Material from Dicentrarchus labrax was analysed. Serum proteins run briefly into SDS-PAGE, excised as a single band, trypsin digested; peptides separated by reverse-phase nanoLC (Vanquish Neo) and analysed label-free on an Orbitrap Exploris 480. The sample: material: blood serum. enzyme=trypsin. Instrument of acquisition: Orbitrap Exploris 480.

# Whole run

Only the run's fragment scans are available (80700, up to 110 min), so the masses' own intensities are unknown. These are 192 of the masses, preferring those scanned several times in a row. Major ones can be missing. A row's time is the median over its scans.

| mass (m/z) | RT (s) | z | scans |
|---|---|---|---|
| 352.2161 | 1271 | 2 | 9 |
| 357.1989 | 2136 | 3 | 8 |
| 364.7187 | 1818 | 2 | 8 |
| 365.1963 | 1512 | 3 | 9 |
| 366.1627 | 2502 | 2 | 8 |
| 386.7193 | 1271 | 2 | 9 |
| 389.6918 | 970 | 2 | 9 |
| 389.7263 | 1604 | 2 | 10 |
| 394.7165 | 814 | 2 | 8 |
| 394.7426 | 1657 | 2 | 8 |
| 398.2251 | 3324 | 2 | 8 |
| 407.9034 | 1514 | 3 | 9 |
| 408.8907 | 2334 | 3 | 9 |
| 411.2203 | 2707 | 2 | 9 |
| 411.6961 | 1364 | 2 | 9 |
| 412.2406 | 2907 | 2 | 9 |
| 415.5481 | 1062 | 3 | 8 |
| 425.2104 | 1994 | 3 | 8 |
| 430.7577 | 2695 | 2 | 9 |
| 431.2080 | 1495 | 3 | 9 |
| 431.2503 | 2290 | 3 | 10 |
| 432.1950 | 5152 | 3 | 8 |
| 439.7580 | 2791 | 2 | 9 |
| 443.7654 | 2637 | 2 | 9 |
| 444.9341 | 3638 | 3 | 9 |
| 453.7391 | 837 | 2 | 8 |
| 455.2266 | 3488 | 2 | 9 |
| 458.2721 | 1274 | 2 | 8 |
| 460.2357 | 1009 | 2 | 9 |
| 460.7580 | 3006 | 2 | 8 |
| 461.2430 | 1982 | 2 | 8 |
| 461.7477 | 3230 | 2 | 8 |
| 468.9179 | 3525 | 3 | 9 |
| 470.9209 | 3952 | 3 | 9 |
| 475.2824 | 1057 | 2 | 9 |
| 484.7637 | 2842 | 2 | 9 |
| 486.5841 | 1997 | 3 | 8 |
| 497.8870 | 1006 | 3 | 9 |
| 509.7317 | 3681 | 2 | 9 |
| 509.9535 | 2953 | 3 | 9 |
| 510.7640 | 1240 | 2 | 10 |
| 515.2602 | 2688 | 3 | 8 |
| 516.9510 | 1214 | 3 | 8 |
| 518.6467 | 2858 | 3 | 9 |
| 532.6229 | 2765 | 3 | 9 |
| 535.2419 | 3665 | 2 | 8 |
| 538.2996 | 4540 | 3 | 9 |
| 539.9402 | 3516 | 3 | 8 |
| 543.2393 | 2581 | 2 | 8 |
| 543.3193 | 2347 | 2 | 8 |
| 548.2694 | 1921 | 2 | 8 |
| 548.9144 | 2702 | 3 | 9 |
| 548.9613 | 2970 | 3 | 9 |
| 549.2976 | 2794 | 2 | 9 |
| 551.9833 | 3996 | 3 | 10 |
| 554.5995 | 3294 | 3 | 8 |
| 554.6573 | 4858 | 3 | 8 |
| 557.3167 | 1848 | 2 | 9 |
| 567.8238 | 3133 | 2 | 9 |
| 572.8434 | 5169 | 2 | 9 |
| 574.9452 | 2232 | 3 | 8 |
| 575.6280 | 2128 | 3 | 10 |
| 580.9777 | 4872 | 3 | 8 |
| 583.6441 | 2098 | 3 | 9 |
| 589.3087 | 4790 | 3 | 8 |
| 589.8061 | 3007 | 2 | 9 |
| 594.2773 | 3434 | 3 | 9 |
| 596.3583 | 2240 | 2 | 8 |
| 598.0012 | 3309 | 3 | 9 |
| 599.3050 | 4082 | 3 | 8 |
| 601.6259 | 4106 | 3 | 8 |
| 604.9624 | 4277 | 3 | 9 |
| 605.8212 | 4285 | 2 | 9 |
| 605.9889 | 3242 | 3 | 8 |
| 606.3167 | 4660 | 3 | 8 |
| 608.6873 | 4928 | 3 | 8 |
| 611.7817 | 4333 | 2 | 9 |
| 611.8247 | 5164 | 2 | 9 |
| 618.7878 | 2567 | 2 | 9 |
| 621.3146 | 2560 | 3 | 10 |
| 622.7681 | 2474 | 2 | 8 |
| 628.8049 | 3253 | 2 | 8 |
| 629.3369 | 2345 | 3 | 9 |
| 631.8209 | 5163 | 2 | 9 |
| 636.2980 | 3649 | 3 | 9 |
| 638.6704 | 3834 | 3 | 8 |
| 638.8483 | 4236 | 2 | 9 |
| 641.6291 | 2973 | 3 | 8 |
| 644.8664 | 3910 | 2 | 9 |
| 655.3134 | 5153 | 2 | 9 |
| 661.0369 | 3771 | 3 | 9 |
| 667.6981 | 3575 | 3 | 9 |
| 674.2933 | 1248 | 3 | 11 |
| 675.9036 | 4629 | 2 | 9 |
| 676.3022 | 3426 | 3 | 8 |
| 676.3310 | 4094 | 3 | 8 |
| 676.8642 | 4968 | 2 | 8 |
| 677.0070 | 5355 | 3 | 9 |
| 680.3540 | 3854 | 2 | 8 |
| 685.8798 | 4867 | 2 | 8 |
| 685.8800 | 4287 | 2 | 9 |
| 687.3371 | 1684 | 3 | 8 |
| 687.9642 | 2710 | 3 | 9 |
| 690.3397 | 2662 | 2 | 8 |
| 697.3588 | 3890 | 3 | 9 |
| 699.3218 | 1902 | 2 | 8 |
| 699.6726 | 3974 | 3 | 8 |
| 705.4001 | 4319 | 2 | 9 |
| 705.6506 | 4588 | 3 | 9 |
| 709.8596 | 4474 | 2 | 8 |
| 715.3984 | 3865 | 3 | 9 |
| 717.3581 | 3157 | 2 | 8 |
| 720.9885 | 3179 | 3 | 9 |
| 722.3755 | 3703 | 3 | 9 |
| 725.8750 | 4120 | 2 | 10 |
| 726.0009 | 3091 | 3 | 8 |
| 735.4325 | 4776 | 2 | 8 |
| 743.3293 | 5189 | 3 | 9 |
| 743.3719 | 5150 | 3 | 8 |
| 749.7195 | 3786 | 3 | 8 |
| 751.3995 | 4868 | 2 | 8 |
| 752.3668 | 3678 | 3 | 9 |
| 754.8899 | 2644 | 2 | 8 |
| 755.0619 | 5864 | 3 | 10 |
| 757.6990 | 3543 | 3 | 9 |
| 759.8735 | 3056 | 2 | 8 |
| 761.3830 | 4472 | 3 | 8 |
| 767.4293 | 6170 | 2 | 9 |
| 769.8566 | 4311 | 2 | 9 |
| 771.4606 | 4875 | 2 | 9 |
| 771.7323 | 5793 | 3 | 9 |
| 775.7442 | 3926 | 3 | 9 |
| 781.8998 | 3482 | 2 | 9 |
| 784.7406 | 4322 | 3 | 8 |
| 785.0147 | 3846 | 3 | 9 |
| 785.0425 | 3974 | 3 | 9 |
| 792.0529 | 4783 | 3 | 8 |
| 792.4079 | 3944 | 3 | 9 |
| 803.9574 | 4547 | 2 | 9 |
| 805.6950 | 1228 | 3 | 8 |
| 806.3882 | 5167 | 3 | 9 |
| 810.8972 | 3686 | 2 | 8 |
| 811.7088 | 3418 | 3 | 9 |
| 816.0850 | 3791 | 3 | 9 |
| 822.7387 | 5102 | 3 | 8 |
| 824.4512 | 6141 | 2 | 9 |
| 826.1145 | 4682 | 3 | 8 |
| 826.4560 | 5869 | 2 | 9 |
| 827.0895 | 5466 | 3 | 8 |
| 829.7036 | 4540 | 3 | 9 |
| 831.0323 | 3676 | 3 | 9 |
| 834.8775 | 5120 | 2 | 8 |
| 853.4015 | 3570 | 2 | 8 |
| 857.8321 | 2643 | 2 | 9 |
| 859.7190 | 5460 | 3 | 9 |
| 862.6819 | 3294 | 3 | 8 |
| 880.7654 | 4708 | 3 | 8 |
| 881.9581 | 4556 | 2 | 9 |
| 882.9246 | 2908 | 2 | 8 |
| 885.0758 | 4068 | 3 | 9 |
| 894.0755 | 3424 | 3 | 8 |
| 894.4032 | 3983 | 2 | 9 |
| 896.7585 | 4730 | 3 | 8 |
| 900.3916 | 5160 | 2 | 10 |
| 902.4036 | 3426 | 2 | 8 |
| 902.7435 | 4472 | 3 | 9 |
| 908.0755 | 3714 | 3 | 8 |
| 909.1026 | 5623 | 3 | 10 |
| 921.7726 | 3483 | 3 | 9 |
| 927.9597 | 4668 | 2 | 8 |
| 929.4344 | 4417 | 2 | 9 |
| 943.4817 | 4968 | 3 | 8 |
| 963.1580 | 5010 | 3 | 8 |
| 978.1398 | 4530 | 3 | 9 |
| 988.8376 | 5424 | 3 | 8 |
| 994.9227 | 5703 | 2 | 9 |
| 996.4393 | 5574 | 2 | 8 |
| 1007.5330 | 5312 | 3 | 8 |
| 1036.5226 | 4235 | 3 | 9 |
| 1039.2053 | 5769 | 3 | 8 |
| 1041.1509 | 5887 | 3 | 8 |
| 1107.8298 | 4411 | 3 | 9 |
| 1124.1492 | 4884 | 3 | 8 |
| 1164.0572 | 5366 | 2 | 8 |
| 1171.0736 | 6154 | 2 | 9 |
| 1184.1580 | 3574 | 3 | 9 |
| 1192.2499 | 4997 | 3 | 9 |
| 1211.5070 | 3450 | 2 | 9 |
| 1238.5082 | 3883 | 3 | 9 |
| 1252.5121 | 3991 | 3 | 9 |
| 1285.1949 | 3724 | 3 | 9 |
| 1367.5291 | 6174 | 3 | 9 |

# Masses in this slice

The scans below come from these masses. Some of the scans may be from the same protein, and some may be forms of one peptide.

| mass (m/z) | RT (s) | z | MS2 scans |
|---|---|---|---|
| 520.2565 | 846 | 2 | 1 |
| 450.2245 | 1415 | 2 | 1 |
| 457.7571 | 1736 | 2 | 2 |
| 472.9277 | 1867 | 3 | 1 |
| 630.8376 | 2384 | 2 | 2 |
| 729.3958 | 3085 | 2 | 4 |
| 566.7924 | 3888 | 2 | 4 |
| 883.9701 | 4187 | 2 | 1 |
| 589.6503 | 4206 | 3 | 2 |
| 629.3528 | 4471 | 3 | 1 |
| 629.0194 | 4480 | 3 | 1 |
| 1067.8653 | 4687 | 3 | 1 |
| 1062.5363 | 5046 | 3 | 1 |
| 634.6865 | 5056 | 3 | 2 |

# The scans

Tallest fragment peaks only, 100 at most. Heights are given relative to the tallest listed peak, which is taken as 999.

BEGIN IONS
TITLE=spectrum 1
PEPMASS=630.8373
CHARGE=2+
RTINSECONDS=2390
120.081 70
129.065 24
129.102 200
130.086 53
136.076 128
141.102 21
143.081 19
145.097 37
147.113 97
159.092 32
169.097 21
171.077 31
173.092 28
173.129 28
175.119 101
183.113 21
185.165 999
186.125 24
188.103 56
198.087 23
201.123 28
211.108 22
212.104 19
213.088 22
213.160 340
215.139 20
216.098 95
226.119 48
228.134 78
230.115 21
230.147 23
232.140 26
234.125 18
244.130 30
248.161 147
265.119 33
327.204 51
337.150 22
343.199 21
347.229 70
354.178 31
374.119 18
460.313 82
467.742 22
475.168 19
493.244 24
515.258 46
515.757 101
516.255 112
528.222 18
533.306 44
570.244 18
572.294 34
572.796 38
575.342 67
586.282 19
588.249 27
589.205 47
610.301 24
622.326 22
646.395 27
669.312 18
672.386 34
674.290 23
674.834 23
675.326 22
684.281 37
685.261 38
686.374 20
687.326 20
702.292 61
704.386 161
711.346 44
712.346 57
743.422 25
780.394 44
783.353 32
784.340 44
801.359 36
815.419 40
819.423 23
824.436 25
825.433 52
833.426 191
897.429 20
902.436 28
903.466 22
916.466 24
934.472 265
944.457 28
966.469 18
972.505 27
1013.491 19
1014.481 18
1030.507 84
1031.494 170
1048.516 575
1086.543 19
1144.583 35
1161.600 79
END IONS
Proposed sequence: VLNTEEDLVTK 99%
Source protein: Sulfhydryl oxidase (qsox1, A0A8C4HSY1)
Annotated peaks: y1 147.113 | y2 248.161 | y3 347.229 | y4 460.313 | y5 575.342 | y6 704.386 | y7 833.426 | y8 934.472 | y8^2 467.742 | y9 1048.516 | y10 1161.600 | b2 213.160 | b3 327.204 | b7 801.359 | y1-18 129.102 | y1-17 130.086 | y2-18 230.147 | y6-18 686.374 | y7-18 815.419 | y8-18 916.466 | y9-18 1030.507 | y9-17 1031.494 | y9-18^2 515.757 | y10-17 1144.583 | y10-18^2 572.294 | y10-17^2 572.796 | b6-17 669.312 | b7-18 783.353 | b7-17 784.340 | b8-17 897.429 | a2 185.165 | p-17^2 622.326 | VT-28 internal 173.129 | VT-18 internal 183.113 | NT-28 internal 188.103 | NT-18 internal 198.087 | VT internal 201.123 | NT internal 216.098 | LN internal 228.134 | EED internal 374.119 | TEED internal 475.168 | y9-18^2+i 516.255

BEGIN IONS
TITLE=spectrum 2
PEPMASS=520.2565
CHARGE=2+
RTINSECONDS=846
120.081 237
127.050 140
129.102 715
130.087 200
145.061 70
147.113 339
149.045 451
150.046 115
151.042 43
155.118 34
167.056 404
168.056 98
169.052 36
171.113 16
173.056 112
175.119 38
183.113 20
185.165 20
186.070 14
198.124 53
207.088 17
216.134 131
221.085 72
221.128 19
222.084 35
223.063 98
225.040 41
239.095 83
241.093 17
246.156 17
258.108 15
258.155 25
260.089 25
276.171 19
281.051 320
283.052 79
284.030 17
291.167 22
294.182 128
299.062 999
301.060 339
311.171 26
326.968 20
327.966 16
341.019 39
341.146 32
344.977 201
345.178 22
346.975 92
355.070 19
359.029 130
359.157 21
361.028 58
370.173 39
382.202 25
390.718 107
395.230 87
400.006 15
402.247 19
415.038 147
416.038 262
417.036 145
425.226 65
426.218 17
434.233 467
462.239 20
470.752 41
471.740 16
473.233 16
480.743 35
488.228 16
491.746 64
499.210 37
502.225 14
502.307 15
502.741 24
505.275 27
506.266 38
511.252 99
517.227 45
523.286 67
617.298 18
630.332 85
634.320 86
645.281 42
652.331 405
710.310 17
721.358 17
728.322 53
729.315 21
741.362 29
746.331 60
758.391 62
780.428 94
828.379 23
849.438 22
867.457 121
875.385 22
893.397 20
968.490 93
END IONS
Proposed sequence: GDSKEQTFK 99%
Source protein: Sulfhydryl oxidase (qsox1, A0A8C4HSY1)
Annotated peaks: y1 147.113 | y2 294.182 | y3 395.230 | y4 523.286 | y5 652.331 | y6 780.428 | y6^2 390.718 | y7 867.457 | y7^2 434.233 | y8^2 491.746 | b2 173.056 | b3 260.089 | b5 517.227 | b6 645.281 | b7 746.331 | b8 893.397 | y1-18 129.102 | y1-17 130.087 | y2-18 276.171 | y4-18 505.275 | y4-17 506.266 | y5-18 634.320 | y6-17^2 382.202 | y7-18^2 425.226 | b4-18 370.173 | b5-18 499.210 | b7-18 728.322 | b8-18 875.385 | a2 145.061 | p-18^2 511.252 | EQT-18 internal 341.146 | SKE internal 345.178 | EQT internal 359.157 | SKEQ internal 473.233 | imm(F) 120.081

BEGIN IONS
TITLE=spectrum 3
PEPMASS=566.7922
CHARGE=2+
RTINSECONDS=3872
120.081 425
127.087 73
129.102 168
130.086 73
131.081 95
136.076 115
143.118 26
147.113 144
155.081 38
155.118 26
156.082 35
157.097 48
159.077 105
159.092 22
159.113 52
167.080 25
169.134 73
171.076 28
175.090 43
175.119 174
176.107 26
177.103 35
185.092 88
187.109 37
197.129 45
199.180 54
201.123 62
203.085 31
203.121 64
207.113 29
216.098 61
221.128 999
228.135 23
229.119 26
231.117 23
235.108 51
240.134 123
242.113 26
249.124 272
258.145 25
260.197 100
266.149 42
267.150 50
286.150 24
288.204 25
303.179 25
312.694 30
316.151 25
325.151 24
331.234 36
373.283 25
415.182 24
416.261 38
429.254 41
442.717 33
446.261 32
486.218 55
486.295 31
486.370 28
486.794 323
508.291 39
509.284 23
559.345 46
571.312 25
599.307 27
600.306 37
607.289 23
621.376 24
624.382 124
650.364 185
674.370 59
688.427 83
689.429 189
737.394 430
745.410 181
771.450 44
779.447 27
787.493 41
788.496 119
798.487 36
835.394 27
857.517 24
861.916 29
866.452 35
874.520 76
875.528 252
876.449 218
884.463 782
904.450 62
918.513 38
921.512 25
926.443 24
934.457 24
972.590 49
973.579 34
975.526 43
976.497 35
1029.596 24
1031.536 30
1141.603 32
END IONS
Proposed sequence: TFFSYALQR 99%
Source protein: Sulfhydryl oxidase (qsox1, A0A8C4HSY1)
Annotated peaks: y1 175.119 | y2 303.179 | y3 416.261 | y5 650.364 | y6 737.394 | y7 884.463 | y8 1031.536 | b2 249.124 | y2-17 286.150 | y7-18 866.452 | a2 221.128 | FS-28 internal 207.113 | FS internal 235.108 | imm(F) 120.081 | imm(Y) 136.076
Further peaks fit a co-eluting peptide: ASVMADIDALK, 2+, precursor 567.30. Ions: y1 147.113 | b2 159.077 | b3 258.145 | y2 260.197 | y3 331.234 | y4 446.261 | y5 559.345 | y6 674.370 | y7 745.410 | y8 876.449

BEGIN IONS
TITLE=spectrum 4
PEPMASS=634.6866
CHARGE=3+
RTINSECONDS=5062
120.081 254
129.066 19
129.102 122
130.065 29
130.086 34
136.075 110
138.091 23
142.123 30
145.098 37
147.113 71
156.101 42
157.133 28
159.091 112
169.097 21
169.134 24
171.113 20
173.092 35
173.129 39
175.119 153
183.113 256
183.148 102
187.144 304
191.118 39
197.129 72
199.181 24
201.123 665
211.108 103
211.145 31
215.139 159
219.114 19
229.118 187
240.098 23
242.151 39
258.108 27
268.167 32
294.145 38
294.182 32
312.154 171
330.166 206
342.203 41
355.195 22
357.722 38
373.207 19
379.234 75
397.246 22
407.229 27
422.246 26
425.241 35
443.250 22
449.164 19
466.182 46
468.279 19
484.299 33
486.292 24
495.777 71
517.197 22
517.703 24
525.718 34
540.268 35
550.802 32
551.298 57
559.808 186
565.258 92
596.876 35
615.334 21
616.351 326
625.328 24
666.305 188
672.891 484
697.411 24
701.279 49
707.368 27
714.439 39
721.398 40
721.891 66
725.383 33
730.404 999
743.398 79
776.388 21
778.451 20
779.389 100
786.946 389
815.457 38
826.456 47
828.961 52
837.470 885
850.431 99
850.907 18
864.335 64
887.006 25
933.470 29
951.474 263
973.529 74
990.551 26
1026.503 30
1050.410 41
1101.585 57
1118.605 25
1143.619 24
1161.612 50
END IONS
Proposed sequence: EVTLDLLQFENVAVRR 99%
Source protein: Sulfhydryl oxidase (qsox1, A0A8C4HSY1)
Annotated peaks: y1 175.119 | y6 714.439 | y6^2 357.722 | y7^2 422.246 | y8 990.551 | y8^2 495.777 | y9 1118.605 | y9^2 559.808 | y10^2 616.351 | y11^2 672.891 | y12^2 730.404 | y13^2 786.946 | y14^2 837.470 | y15^2 887.006 | b2 229.118 | b3 330.166 | b4 443.250 | y4-17 484.299 | y6-17 697.411 | y7-17 826.456 | y8-17 973.529 | y9-17 1101.585 | y9-18^2 550.802 | y9-17^2 551.298 | y12-18^2 721.398 | y12-17^2 721.891 | y14-17^2 828.961 | b2-18 211.108 | b3-18 312.154 | b4-18 425.241 | b5-18 540.268 | a2 201.123 | VA internal 171.113 | TL-28 internal 187.144 | TL-18 internal 197.129 | TL internal 215.139 | LQ internal 242.151 | LDL internal 342.203 | imm(F) 120.081

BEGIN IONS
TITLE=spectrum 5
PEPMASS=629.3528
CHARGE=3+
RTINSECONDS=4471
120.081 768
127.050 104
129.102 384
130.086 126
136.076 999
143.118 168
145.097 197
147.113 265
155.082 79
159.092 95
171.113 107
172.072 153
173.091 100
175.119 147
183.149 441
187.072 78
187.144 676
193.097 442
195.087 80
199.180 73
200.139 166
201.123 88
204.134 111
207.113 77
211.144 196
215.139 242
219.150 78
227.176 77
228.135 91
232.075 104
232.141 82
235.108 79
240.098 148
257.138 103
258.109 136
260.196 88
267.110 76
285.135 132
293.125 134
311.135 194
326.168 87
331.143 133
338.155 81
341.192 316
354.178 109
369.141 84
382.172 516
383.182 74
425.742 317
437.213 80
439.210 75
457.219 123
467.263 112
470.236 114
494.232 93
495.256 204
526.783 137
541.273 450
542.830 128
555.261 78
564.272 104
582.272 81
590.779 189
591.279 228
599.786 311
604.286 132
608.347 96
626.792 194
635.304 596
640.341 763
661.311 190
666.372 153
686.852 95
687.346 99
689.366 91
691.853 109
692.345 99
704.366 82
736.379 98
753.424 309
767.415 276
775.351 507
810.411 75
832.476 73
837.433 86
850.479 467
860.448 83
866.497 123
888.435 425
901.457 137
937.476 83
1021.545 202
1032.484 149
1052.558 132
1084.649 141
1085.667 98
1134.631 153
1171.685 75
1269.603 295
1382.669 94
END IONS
Proposed sequence: TLEQELSPTVVNKWLK as its M+1 isotope 65%
Source protein: Serpin peptidase inhibitor, clade D (heparin cofactor), member 1 (serpind1, A0A8C4F6W7), if the peptide is right
Annotated peaks: y1 147.113 | y2 260.196 | y9 1084.649 | y9^2 542.830 | y10 1171.685 | b2 215.139 | y1-18 129.102 | y1-17 130.086 | b3-18 326.168 | a2 187.144 | imm(W) 159.092

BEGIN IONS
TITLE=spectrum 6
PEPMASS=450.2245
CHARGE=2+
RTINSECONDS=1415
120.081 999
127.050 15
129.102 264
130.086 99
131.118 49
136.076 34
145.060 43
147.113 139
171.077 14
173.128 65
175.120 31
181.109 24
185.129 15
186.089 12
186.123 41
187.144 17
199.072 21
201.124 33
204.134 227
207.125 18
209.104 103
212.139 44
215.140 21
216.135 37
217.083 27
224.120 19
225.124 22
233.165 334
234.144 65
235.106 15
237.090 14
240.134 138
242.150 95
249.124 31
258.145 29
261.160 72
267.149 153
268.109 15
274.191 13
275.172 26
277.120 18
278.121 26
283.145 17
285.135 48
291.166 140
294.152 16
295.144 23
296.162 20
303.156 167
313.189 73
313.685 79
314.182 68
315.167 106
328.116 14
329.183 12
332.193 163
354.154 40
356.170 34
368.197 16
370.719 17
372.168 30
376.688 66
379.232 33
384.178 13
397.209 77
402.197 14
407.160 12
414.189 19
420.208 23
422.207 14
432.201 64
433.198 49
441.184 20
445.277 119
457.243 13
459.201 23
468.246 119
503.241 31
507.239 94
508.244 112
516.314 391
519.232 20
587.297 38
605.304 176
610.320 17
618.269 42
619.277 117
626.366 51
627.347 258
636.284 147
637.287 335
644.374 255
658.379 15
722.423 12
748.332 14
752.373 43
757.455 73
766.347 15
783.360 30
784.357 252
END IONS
Proposed sequence: FFHAYSK 99%
Source protein: Sulfhydryl oxidase (qsox1, A0A8C4HSY1)
Annotated peaks: y1 147.113 | y2 234.144 | y3 397.209 | y4 468.246 | y5 605.304 | y5^2 303.156 | y6 752.373 | y6^2 376.688 | b2 295.144 | b3 432.201 | b4 503.241 | y1-18 129.102 | y1-17 130.086 | y2-18 216.135 | y5-18 587.297 | y5-18^2 294.152 | b3-18 414.189 | a2 267.149 | FHA internal 356.170 | HAY internal 372.168 | HAYS internal 459.201 | FHAY internal 519.232 | imm(F) 120.081 | imm(Y) 136.076

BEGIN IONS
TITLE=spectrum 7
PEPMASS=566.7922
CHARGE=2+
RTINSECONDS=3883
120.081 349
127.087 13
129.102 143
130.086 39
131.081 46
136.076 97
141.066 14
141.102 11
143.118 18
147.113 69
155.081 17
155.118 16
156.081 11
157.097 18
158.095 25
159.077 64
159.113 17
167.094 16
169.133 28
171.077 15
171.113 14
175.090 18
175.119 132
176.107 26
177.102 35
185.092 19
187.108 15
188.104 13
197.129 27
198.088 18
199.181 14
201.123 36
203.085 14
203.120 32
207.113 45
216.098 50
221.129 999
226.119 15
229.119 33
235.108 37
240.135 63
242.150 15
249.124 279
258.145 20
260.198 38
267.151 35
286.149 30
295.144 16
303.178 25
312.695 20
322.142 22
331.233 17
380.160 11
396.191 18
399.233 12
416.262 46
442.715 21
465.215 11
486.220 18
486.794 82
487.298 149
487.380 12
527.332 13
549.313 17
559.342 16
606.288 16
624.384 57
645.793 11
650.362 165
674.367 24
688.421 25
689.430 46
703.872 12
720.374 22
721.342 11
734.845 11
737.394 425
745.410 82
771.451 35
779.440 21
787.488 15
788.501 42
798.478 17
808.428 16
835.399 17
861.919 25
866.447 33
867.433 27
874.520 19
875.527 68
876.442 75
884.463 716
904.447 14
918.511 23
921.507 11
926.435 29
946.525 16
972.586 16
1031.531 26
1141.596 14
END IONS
The same precursor as scan 3 and at about the same time. The peaks in common include scan 3's b2, y1, y2, y3, y5, y6, y7 and y8.
Proposed sequence: TFFSYALQR 99%
Source protein: Sulfhydryl oxidase (qsox1, A0A8C4HSY1)
Annotated peaks: y1 175.119 | y2 303.178 | y3 416.262 | y4 487.298 | y5 650.362 | y6 737.394 | y7 884.463 | y8 1031.531 | b2 249.124 | b3 396.191 | y1-17 158.095 | y2-17 286.149 | y3-17 399.233 | y6-17 720.374 | y7-18 866.447 | y7-17 867.433 | b4-18 465.215 | a2 221.129 | FS-28 internal 207.113 | FS internal 235.108 | LQ internal 242.150 | FF-28 internal 267.151 | FF internal 295.144 | SYA internal 322.142 | imm(F) 120.081 | imm(Y) 136.076
Further peaks fit a co-eluting peptide: ASVMADIDALK, 2+, precursor 567.30. Ions: y1 147.113 | b2 159.077 | b3 258.145 | y2 260.198 | y3 331.233 | y5 559.342 | y6 674.367 | y7 745.410

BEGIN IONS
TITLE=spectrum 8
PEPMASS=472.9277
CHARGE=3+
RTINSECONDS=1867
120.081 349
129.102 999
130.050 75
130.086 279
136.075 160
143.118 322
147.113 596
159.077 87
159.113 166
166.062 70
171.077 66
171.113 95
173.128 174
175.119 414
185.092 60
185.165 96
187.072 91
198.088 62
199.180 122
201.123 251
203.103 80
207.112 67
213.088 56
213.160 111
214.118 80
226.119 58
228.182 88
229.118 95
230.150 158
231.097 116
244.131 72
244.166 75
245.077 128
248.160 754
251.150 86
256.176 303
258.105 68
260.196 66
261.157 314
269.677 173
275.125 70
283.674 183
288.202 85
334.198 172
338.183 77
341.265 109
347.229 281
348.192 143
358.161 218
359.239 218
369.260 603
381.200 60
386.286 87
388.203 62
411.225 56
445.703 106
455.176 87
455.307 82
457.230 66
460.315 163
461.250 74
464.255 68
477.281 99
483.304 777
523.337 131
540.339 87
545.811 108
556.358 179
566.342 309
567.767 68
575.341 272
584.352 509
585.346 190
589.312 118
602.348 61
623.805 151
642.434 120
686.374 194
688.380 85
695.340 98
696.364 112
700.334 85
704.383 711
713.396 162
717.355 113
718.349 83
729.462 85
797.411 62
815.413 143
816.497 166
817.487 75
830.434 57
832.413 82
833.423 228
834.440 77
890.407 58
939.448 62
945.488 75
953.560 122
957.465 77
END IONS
Relative to scan 1, the neutral mass is about 156.10 Da heavier. The peaks in common include that scan's y1, y2, y3, y4, y5, y6 and y7. Shifted by that mass: scan 1's b2 to 369.260 (b3 here), b3 to 483.304 (b4 here), b7 to 957.465 (b8 here).
Proposed sequence: RVLNTEEDLVTK 99%
Source protein: Sulfhydryl oxidase (qsox1, A0A8C4HSY1)
Annotated peaks: y1 147.113 | y2 248.160 | y3 347.229 | y4 460.315 | y5 575.341 | y6 704.383 | y7 833.423 | b2 256.176 | b3 369.260 | b4 483.304 | b5 584.352 | b6 713.396 | b8 957.465 | y1-18 129.102 | y1-17 130.086 | y2-18 230.150 | y6-18 686.374 | y7-18 815.413 | b2-17^2 120.081 | b5-18 566.342 | b5-18^2 283.674 | b6-17 696.364 | b6-18^2 348.192 | b8-18 939.448 | a2 228.182 | a3 341.265 | a4 455.307 | a5 556.358 | VT-28 internal 173.128 | VL-28 internal 185.165 | VT internal 201.123 | TE-28 internal 203.103 | TE-18 internal 213.088 | VL internal 213.160 | DL internal 229.118 | TE internal 231.097 | ED internal 245.077 | EDL internal 358.161 | EDLV internal 457.230
Further peaks fit a co-eluting peptide: GGVIHHSSGLLAIR, 3+, precursor 472.94. Ions: y1 175.119 | b3 214.118 | y2 288.202 | y3 359.239 | y6 642.434 | y7 729.462 | y8 816.497 | b10 945.488

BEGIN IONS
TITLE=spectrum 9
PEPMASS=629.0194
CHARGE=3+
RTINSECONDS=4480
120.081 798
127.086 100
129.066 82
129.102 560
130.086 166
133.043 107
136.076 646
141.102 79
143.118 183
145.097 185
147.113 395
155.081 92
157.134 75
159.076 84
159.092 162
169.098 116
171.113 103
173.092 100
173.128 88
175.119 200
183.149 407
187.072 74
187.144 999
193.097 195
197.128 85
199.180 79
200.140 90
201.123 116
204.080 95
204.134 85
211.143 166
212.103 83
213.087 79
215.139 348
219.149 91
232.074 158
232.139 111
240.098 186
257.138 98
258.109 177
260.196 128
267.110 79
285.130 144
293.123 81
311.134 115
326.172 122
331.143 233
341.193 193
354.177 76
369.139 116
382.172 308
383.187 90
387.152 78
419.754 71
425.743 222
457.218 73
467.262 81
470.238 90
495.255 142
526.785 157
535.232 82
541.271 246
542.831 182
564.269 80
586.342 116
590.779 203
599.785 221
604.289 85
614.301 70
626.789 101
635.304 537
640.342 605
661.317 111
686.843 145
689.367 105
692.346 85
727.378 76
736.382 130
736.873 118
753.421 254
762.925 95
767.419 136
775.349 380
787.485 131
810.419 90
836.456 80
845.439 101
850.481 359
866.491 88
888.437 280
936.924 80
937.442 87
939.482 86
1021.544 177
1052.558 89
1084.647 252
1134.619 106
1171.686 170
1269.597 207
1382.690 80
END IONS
Proposed sequence: TLEQELSPTVVNKWLK 90%
Source protein: Serpin peptidase inhibitor, clade D (heparin cofactor), member 1 (serpind1, A0A8C4F6W7)
Annotated peaks: y1 147.113 | y2 260.196 | y6 787.485 | y9 1084.647 | y9^2 542.831 | y10 1171.686 | y10^2 586.342 | b2 215.139 | y1-18 129.102 | y1-17 130.086 | y13-17^2 762.925 | b2-18 197.128 | b3-18 326.172 | a2 187.144 | imm(W) 159.092

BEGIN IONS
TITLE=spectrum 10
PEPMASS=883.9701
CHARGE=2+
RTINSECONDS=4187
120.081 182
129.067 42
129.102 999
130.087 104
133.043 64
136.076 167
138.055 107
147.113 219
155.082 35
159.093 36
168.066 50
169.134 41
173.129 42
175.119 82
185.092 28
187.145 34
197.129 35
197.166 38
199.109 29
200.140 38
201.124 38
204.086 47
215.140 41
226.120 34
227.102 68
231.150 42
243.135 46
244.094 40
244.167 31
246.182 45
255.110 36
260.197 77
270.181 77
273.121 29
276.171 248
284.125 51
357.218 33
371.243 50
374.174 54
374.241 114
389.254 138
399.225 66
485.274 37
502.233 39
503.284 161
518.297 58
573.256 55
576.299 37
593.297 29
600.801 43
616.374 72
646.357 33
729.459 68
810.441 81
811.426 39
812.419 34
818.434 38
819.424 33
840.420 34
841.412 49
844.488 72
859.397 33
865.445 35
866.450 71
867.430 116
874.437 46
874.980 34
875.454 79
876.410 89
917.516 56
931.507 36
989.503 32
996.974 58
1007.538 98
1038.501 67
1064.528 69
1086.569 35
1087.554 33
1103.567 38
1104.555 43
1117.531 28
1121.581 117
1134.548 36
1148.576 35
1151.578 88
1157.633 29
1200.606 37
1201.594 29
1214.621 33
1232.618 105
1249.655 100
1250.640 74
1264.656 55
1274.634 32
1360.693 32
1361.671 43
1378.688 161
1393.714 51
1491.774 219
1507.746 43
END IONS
Proposed sequence: FKLEQNYDLIENLK 99%
Source protein: Serpin peptidase inhibitor, clade D (heparin cofactor), member 1 (serpind1, A0A8C4F6W7)
Annotated peaks: y1 147.113 | y2 260.197 | y3 374.241 | y4 503.284 | y5 616.374 | y6 729.459 | y7 844.488 | y8 1007.538 | y9 1121.581 | y10 1249.655 | y11 1378.688 | y12 1491.774 | y13^2 810.441 | b2 276.171 | b3 389.254 | b4 518.297 | b5 646.357 | b8 1038.501 | b9 1151.578 | b9^2 576.299 | b10 1264.656 | b11 1393.714 | b12 1507.746 | y1-18 129.102 | y1-17 130.087 | y3-17 357.218 | y4-18 485.274 | y9-18 1103.567 | y9-17 1104.555 | y10-17 1232.618 | y11-18 1360.693 | y11-17 1361.671 | b3-18 371.243 | b9-17 1134.548 | p-18^2 874.980 | p-17^2 875.454 | LE-28 internal 215.140 | LE internal 243.135 | EN internal 244.094 | imm(F) 120.081 | imm(Y) 136.076

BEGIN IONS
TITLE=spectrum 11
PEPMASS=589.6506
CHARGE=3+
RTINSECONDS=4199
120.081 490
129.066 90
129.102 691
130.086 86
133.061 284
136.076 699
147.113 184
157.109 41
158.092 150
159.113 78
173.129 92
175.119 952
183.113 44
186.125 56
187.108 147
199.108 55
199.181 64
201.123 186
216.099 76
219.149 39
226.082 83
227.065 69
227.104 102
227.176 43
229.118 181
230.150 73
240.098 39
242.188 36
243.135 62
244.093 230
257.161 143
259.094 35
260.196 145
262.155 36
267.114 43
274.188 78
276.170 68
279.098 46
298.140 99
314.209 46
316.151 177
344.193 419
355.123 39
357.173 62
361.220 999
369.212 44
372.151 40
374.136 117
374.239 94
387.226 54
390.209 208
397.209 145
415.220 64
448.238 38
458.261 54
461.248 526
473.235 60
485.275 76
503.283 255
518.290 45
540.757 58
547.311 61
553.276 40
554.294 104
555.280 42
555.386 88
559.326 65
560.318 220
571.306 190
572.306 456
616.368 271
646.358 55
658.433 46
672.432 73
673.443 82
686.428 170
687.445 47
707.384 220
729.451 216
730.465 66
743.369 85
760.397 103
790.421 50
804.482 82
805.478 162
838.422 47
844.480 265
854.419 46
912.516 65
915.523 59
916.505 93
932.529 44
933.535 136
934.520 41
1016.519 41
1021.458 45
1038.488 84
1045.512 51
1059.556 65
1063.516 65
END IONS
The same neutral mass as scan 10, at another charge and at about the same time. Recurring here: that scan's b8, y1, y2, y3, y4, y5, y6 and y7.
Proposed sequence: FKLEQNYDLIENLK 99%
Source protein: Serpin peptidase inhibitor, clade D (heparin cofactor), member 1 (serpind1, A0A8C4F6W7)
Annotated peaks: y1 147.113 | y2 260.196 | y3 374.239 | y4 503.283 | y5 616.368 | y6 729.451 | y7 844.480 | b2 276.170 | b4 518.290 | b5 646.358 | b6 760.397 | b8 1038.488 | y1-18 129.102 | y1-17 130.086 | y4-18 485.275 | b3-18^2 186.125 | b6-17 743.369 | b8-17 1021.458 | EQN internal 372.151 | imm(F) 120.081 | imm(Y) 136.076
Further peaks fit a co-eluting peptide: KISLLMPEM[Oxidation]FVAGSAR, 3+, precursor 589.31. Ions: y1 175.119 | b2 242.188 | y4 390.209 | y5 461.248 | b5 555.386 | y6 560.318 | b6 686.428 | y7 707.384 | y8 854.419 | b8 912.516 | b9 1059.556

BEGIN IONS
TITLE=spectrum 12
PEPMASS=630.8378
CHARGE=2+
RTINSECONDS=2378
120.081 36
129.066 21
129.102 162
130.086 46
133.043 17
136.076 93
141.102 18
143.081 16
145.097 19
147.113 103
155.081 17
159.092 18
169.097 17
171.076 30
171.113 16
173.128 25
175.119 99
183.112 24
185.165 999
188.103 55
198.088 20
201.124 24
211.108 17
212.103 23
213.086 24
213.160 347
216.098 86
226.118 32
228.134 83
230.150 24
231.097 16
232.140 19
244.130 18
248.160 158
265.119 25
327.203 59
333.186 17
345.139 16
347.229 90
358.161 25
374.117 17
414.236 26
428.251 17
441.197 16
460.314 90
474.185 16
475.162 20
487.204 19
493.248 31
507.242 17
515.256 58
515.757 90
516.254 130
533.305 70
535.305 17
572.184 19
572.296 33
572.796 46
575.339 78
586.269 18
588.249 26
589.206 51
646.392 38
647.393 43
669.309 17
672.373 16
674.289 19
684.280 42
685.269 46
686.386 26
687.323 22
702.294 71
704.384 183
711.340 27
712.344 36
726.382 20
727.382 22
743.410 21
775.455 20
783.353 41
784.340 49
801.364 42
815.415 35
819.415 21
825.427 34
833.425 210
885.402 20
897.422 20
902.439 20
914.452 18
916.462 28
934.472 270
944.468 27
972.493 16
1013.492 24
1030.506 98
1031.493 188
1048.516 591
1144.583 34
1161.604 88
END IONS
Same precursor as scan 1 and at about the same time. The peaks in common include scan 1's y3, y4, y5, y6, y7, y8, y9 and y10.
Proposed sequence: VLNTEEDLVTK 99%
Source protein: Sulfhydryl oxidase (qsox1, A0A8C4HSY1)
Annotated peaks: y1 147.113 | y2 248.160 | y3 347.229 | y4 460.314 | y5 575.339 | y6 704.384 | y7 833.425 | y8 934.472 | y9 1048.516 | y10 1161.604 | b2 213.160 | b3 327.203 | b4 428.251 | b7 801.364 | b8 914.452 | y1-18 129.102 | y1-17 130.086 | y2-18 230.150 | y7-18 815.415 | y8-18 916.462 | y9-18 1030.506 | y9-17 1031.493 | y9-18^2 515.757 | y9-17^2 516.254 | y10-17 1144.583 | y10-18^2 572.296 | y10-17^2 572.796 | b6-17 669.309 | b7-18 783.353 | b7-17 784.340 | b8-17 897.422 | a2 185.165 | VT-28 internal 173.128 | VT-18 internal 183.112 | NT-28 internal 188.103 | NT-18 internal 198.088 | VT internal 201.124 | TE-18 internal 213.086 | NT internal 216.098 | LN internal 228.134 | TE internal 231.097 | NTE internal 345.139 | EDL internal 358.161 | EED internal 374.117 | NTEE internal 474.185 | EEDL internal 487.204

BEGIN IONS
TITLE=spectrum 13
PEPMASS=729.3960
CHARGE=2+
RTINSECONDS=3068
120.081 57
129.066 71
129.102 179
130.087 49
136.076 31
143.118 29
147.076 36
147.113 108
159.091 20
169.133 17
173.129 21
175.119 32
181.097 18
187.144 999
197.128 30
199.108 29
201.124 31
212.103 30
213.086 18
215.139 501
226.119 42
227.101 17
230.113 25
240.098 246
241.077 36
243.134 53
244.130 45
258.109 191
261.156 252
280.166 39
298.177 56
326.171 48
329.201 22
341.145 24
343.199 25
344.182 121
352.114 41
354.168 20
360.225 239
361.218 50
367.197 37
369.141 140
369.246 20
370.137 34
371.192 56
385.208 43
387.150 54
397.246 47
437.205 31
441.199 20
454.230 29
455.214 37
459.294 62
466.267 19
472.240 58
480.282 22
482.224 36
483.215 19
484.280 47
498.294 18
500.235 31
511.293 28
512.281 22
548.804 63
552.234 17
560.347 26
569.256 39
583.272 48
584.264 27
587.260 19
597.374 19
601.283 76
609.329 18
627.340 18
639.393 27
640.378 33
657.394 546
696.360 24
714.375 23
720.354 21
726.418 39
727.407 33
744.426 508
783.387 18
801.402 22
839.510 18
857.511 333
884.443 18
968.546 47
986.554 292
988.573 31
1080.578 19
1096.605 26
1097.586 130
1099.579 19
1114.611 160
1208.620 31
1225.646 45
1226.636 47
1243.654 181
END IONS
Compared with scan 9, the neutral mass is about 427.26 Da lighter. The peaks in common include that scan's b2 and y1. Shifted by that mass, divided by the ion's charge: that scan's y6 to 360.225 (y3 here), y9 to 657.394 (y6 here), y9^2 to 329.201 (y6^2 here), y10 to 744.426 (y7 here).
Proposed sequence: TLEQELSPTVVNK 99%
Source protein: Serpin peptidase inhibitor, clade D (heparin cofactor), member 1 (serpind1, A0A8C4F6W7)
Annotated peaks: y1 147.113 | y2 261.156 | y3 360.225 | y4 459.294 | y5 560.347 | y6 657.394 | y6^2 329.201 | y7 744.426 | y8 857.511 | y9 986.554 | y10 1114.611 | y11 1243.654 | b2 215.139 | b3 344.182 | b4 472.240 | b5 601.283 | b6 714.375 | b7 801.402 | y1-18 129.102 | y1-17 130.087 | y2-17 244.130 | y3-17 343.199 | y7-18 726.418 | y9-18 968.546 | y10-18 1096.605 | y10-17 1097.586 | y10-18^2 548.804 | y11-18 1225.646 | y11-17 1226.636 | b2-18 197.128 | b3-18 326.171 | b4-18 454.230 | b4-17 455.214 | b5-18 583.272 | b6-18 696.360 | b7-18 783.387 | a2 187.144 | LS-28 internal 173.129 | PT-18 internal 181.097 | PT internal 199.108 | LS internal 201.124 | EQ-28 internal 230.113 | EQ-18 internal 240.098 | LE internal 243.134 | EQ internal 258.109 | LSP-18 internal 280.166 | LSP internal 298.177 | EQE-18 internal 369.141 | LEQ internal 371.192 | SPTV internal 385.208 | EQE internal 387.150 | PTVV internal 397.246 | LEQE internal 500.235

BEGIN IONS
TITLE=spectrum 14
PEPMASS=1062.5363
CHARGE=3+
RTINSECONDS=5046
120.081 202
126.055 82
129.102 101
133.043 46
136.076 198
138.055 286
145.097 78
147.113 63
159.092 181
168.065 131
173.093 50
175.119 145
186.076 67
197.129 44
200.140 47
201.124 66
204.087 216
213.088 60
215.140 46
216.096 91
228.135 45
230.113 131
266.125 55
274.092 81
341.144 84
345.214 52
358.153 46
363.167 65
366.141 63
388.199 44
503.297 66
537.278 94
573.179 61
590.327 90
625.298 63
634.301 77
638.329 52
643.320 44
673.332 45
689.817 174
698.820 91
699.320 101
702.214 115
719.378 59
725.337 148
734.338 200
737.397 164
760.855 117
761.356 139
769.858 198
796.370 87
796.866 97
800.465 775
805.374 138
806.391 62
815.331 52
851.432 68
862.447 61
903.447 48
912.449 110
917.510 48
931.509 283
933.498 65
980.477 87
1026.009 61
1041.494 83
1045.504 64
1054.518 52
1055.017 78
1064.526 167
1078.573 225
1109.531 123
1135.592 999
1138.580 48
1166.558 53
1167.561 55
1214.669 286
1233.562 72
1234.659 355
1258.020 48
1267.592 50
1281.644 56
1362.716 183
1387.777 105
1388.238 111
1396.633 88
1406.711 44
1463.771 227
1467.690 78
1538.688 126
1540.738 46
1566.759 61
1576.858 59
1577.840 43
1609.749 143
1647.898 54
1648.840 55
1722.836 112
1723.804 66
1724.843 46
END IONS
Proposed sequence: HQGTITVNEEGTEAAALTQVGFMPLSSQIR 99%
Source protein: Serpin peptidase inhibitor, clade D (heparin cofactor), member 1 (serpind1, A0A8C4F6W7)
Annotated peaks: y1 175.119 | y4 503.297 | y5 590.327 | y7 800.465 | y8 931.509 | y9 1078.573 | y10 1135.592 | y11 1234.659 | y12 1362.716 | y13 1463.771 | y14 1576.858 | y15 1647.898 | b2 266.125 | b5 537.278 | b6 638.329 | b7 737.397 | b8 851.432 | b9 980.477 | b10 1109.531 | b11 1166.558 | b12 1267.592 | b12^2 634.301 | b13 1396.633 | b13^2 698.820 | b14 1467.690 | b14^2 734.338 | b15 1538.688 | b15^2 769.858 | b16 1609.749 | b16^2 805.374 | b17 1722.836 | b18^2 912.449 | b20^2 1026.009 | b21^2 1054.518 | b4-17^2 204.087 | b7-18 719.378 | b12-18^2 625.298 | b13-18^2 689.817 | b14-18^2 725.337 | b15-18^2 760.855 | b15-17^2 761.356 | b16-18^2 796.370 | b16-17^2 796.866 | b18-18^2 903.447 | b21-18^2 1045.504 | TI-18 internal 197.129 | QV-28 internal 200.140 | TV internal 201.124 | TI internal 215.140 | QV internal 228.135 | TQ internal 230.113 | imm(F) 120.081 | b13^2+i 699.320 | b21^2+i 1055.017 | b11+i 1167.561

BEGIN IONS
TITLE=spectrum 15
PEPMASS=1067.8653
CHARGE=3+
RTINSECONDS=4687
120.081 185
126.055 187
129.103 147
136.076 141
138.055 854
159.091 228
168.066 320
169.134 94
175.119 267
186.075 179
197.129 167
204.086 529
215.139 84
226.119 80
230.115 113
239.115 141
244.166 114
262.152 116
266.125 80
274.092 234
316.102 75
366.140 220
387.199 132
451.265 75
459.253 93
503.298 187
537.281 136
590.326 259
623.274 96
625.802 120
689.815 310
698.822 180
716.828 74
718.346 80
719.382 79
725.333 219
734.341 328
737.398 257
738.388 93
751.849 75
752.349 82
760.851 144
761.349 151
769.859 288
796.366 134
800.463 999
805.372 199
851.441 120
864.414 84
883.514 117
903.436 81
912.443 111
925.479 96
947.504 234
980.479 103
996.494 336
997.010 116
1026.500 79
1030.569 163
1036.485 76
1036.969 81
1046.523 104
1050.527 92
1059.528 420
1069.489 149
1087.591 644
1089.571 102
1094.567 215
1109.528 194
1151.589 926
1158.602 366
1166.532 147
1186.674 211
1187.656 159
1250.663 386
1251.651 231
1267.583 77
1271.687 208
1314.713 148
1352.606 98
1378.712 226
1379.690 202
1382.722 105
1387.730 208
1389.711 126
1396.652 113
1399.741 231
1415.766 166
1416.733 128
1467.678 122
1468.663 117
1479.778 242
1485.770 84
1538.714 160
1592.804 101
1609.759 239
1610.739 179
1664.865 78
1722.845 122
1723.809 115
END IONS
Against scan 14, the neutral mass is about 15.99 Da heavier. Shared peaks include that scan's b16, b16^2, b17, b18^2, y1, y4, y5 and y7. Shifted by that mass: scan 14's y8 to 947.504, y9 to 1094.567, y10 to 1151.589, y11 to 1250.663, y12 to 1378.712.
Proposed sequence: HQGTITVNEEGTEAAALTQVGFM[Oxidation]PLSSQIR 99%
Source protein: Serpin peptidase inhibitor, clade D (heparin cofactor), member 1 (serpind1, A0A8C4F6W7)
Annotated peaks: y1 175.119 | y4 503.298 | y5 590.326 | y7 800.463 | y8 947.504 | y9 1094.567 | y10 1151.589 | y11 1250.663 | y12 1378.712 | y13 1479.778 | y26^2 1389.711 | b2 266.125 | b5 537.281 | b7 737.398 | b8 851.441 | b9 980.479 | b10 1109.528 | b11 1166.532 | b12 1267.583 | b13 1396.652 | b13^2 698.822 | b14 1467.678 | b14^2 734.341 | b15 1538.714 | b15^2 769.859 | b16 1609.759 | b16^2 805.372 | b17 1722.845 | b18^2 912.443 | y9-64 1030.569 | y10-64 1087.591 | y12-64 1314.713 | y13-64 1415.766 | b4-17^2 204.086 | b7-18 719.382 | b13-18^2 689.815 | b14-18^2 725.333 | b15-18^2 760.851 | b15-17^2 761.349 | b16-18^2 796.366 | b18-18^2 903.436 | TI-18 internal 197.129 | TI internal 215.139 | TQ internal 230.115 | imm(F) 120.081

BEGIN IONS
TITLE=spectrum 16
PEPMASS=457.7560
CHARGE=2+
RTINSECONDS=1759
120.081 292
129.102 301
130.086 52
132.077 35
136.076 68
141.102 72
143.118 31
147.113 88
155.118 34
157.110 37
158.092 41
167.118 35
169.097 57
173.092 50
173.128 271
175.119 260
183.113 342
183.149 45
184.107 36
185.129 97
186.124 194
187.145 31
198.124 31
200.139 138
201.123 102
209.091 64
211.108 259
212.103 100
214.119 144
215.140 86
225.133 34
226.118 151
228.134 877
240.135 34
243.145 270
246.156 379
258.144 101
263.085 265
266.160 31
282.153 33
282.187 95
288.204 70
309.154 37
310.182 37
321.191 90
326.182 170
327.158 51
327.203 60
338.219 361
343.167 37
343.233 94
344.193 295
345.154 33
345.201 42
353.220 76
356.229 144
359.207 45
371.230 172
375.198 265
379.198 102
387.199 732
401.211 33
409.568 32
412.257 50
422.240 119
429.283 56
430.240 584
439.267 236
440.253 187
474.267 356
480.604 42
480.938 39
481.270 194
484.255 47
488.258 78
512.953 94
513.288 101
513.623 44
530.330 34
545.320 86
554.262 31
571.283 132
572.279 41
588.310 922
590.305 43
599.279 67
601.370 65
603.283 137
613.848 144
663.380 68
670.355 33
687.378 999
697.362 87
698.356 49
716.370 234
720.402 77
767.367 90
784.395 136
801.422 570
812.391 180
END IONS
Proposed sequence: LNVNVEAR 99%
Source protein: Sulfhydryl oxidase (qsox1, A0A8C4HSY1)
Annotated peaks: y1 175.119 | y2 246.156 | y3 375.198 | y4 474.267 | y5 588.310 | y6 687.378 | y6^2 344.193 | y7 801.422 | y7^2 401.211 | b2 228.134 | b3 327.203 | y1-18 157.110 | y1-17 158.092 | y5-17 571.283 | y6-17 670.355 | y7-17 784.395 | b2-17 211.108 | a2 200.139

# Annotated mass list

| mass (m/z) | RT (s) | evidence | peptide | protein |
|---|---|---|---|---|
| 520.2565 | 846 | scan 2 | GDSKEQTFK | qsox1 |
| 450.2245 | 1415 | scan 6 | FFHAYSK | qsox1 |
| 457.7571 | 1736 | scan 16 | LNVNVEAR | qsox1 |
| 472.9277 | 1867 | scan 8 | RVLNTEEDLVTK | qsox1 |
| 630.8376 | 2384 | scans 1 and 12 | VLNTEEDLVTK | qsox1 |
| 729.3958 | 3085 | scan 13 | TLEQELSPTVVNK | serpind1 |
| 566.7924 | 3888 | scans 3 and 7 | TFFSYALQR | qsox1 |
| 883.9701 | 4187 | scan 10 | FKLEQNYDLIENLK | serpind1 |
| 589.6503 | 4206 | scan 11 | FKLEQNYDLIENLK | serpind1 |
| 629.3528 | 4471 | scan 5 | TLEQELSPTVVNKWLK as its M+1 isotope (uncertain) | serpind1, if the peptide is right |
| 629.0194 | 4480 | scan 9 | TLEQELSPTVVNKWLK | serpind1 |
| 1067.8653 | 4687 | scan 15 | HQGTITVNEEGTEAAALTQVGFM[Oxidation]PLSSQIR | serpind1 |
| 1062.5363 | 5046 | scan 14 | HQGTITVNEEGTEAAALTQVGFMPLSSQIR | serpind1 |
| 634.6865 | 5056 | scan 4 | EVTLDLLQFENVAVRR | qsox1 |

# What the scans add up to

- Scans 1, 2, 3, 4, 6, 7, 8, 12 and 16: 7 peptides of Sulfhydryl oxidase (qsox1, A0A8C4HSY1). These scans cover residues 132-147, 212-238 and 259-275 of its 816 residues.
- Scans 9, 10, 11, 13, 14 and 15: 4 peptides of Serpin peptidase inhibitor, clade D (heparin cofactor), member 1 (serpind1, A0A8C4F6W7). These scans cover residues 373-388, 402-415 and 444-473 of its 504 residues. Scan 5 may belong here too.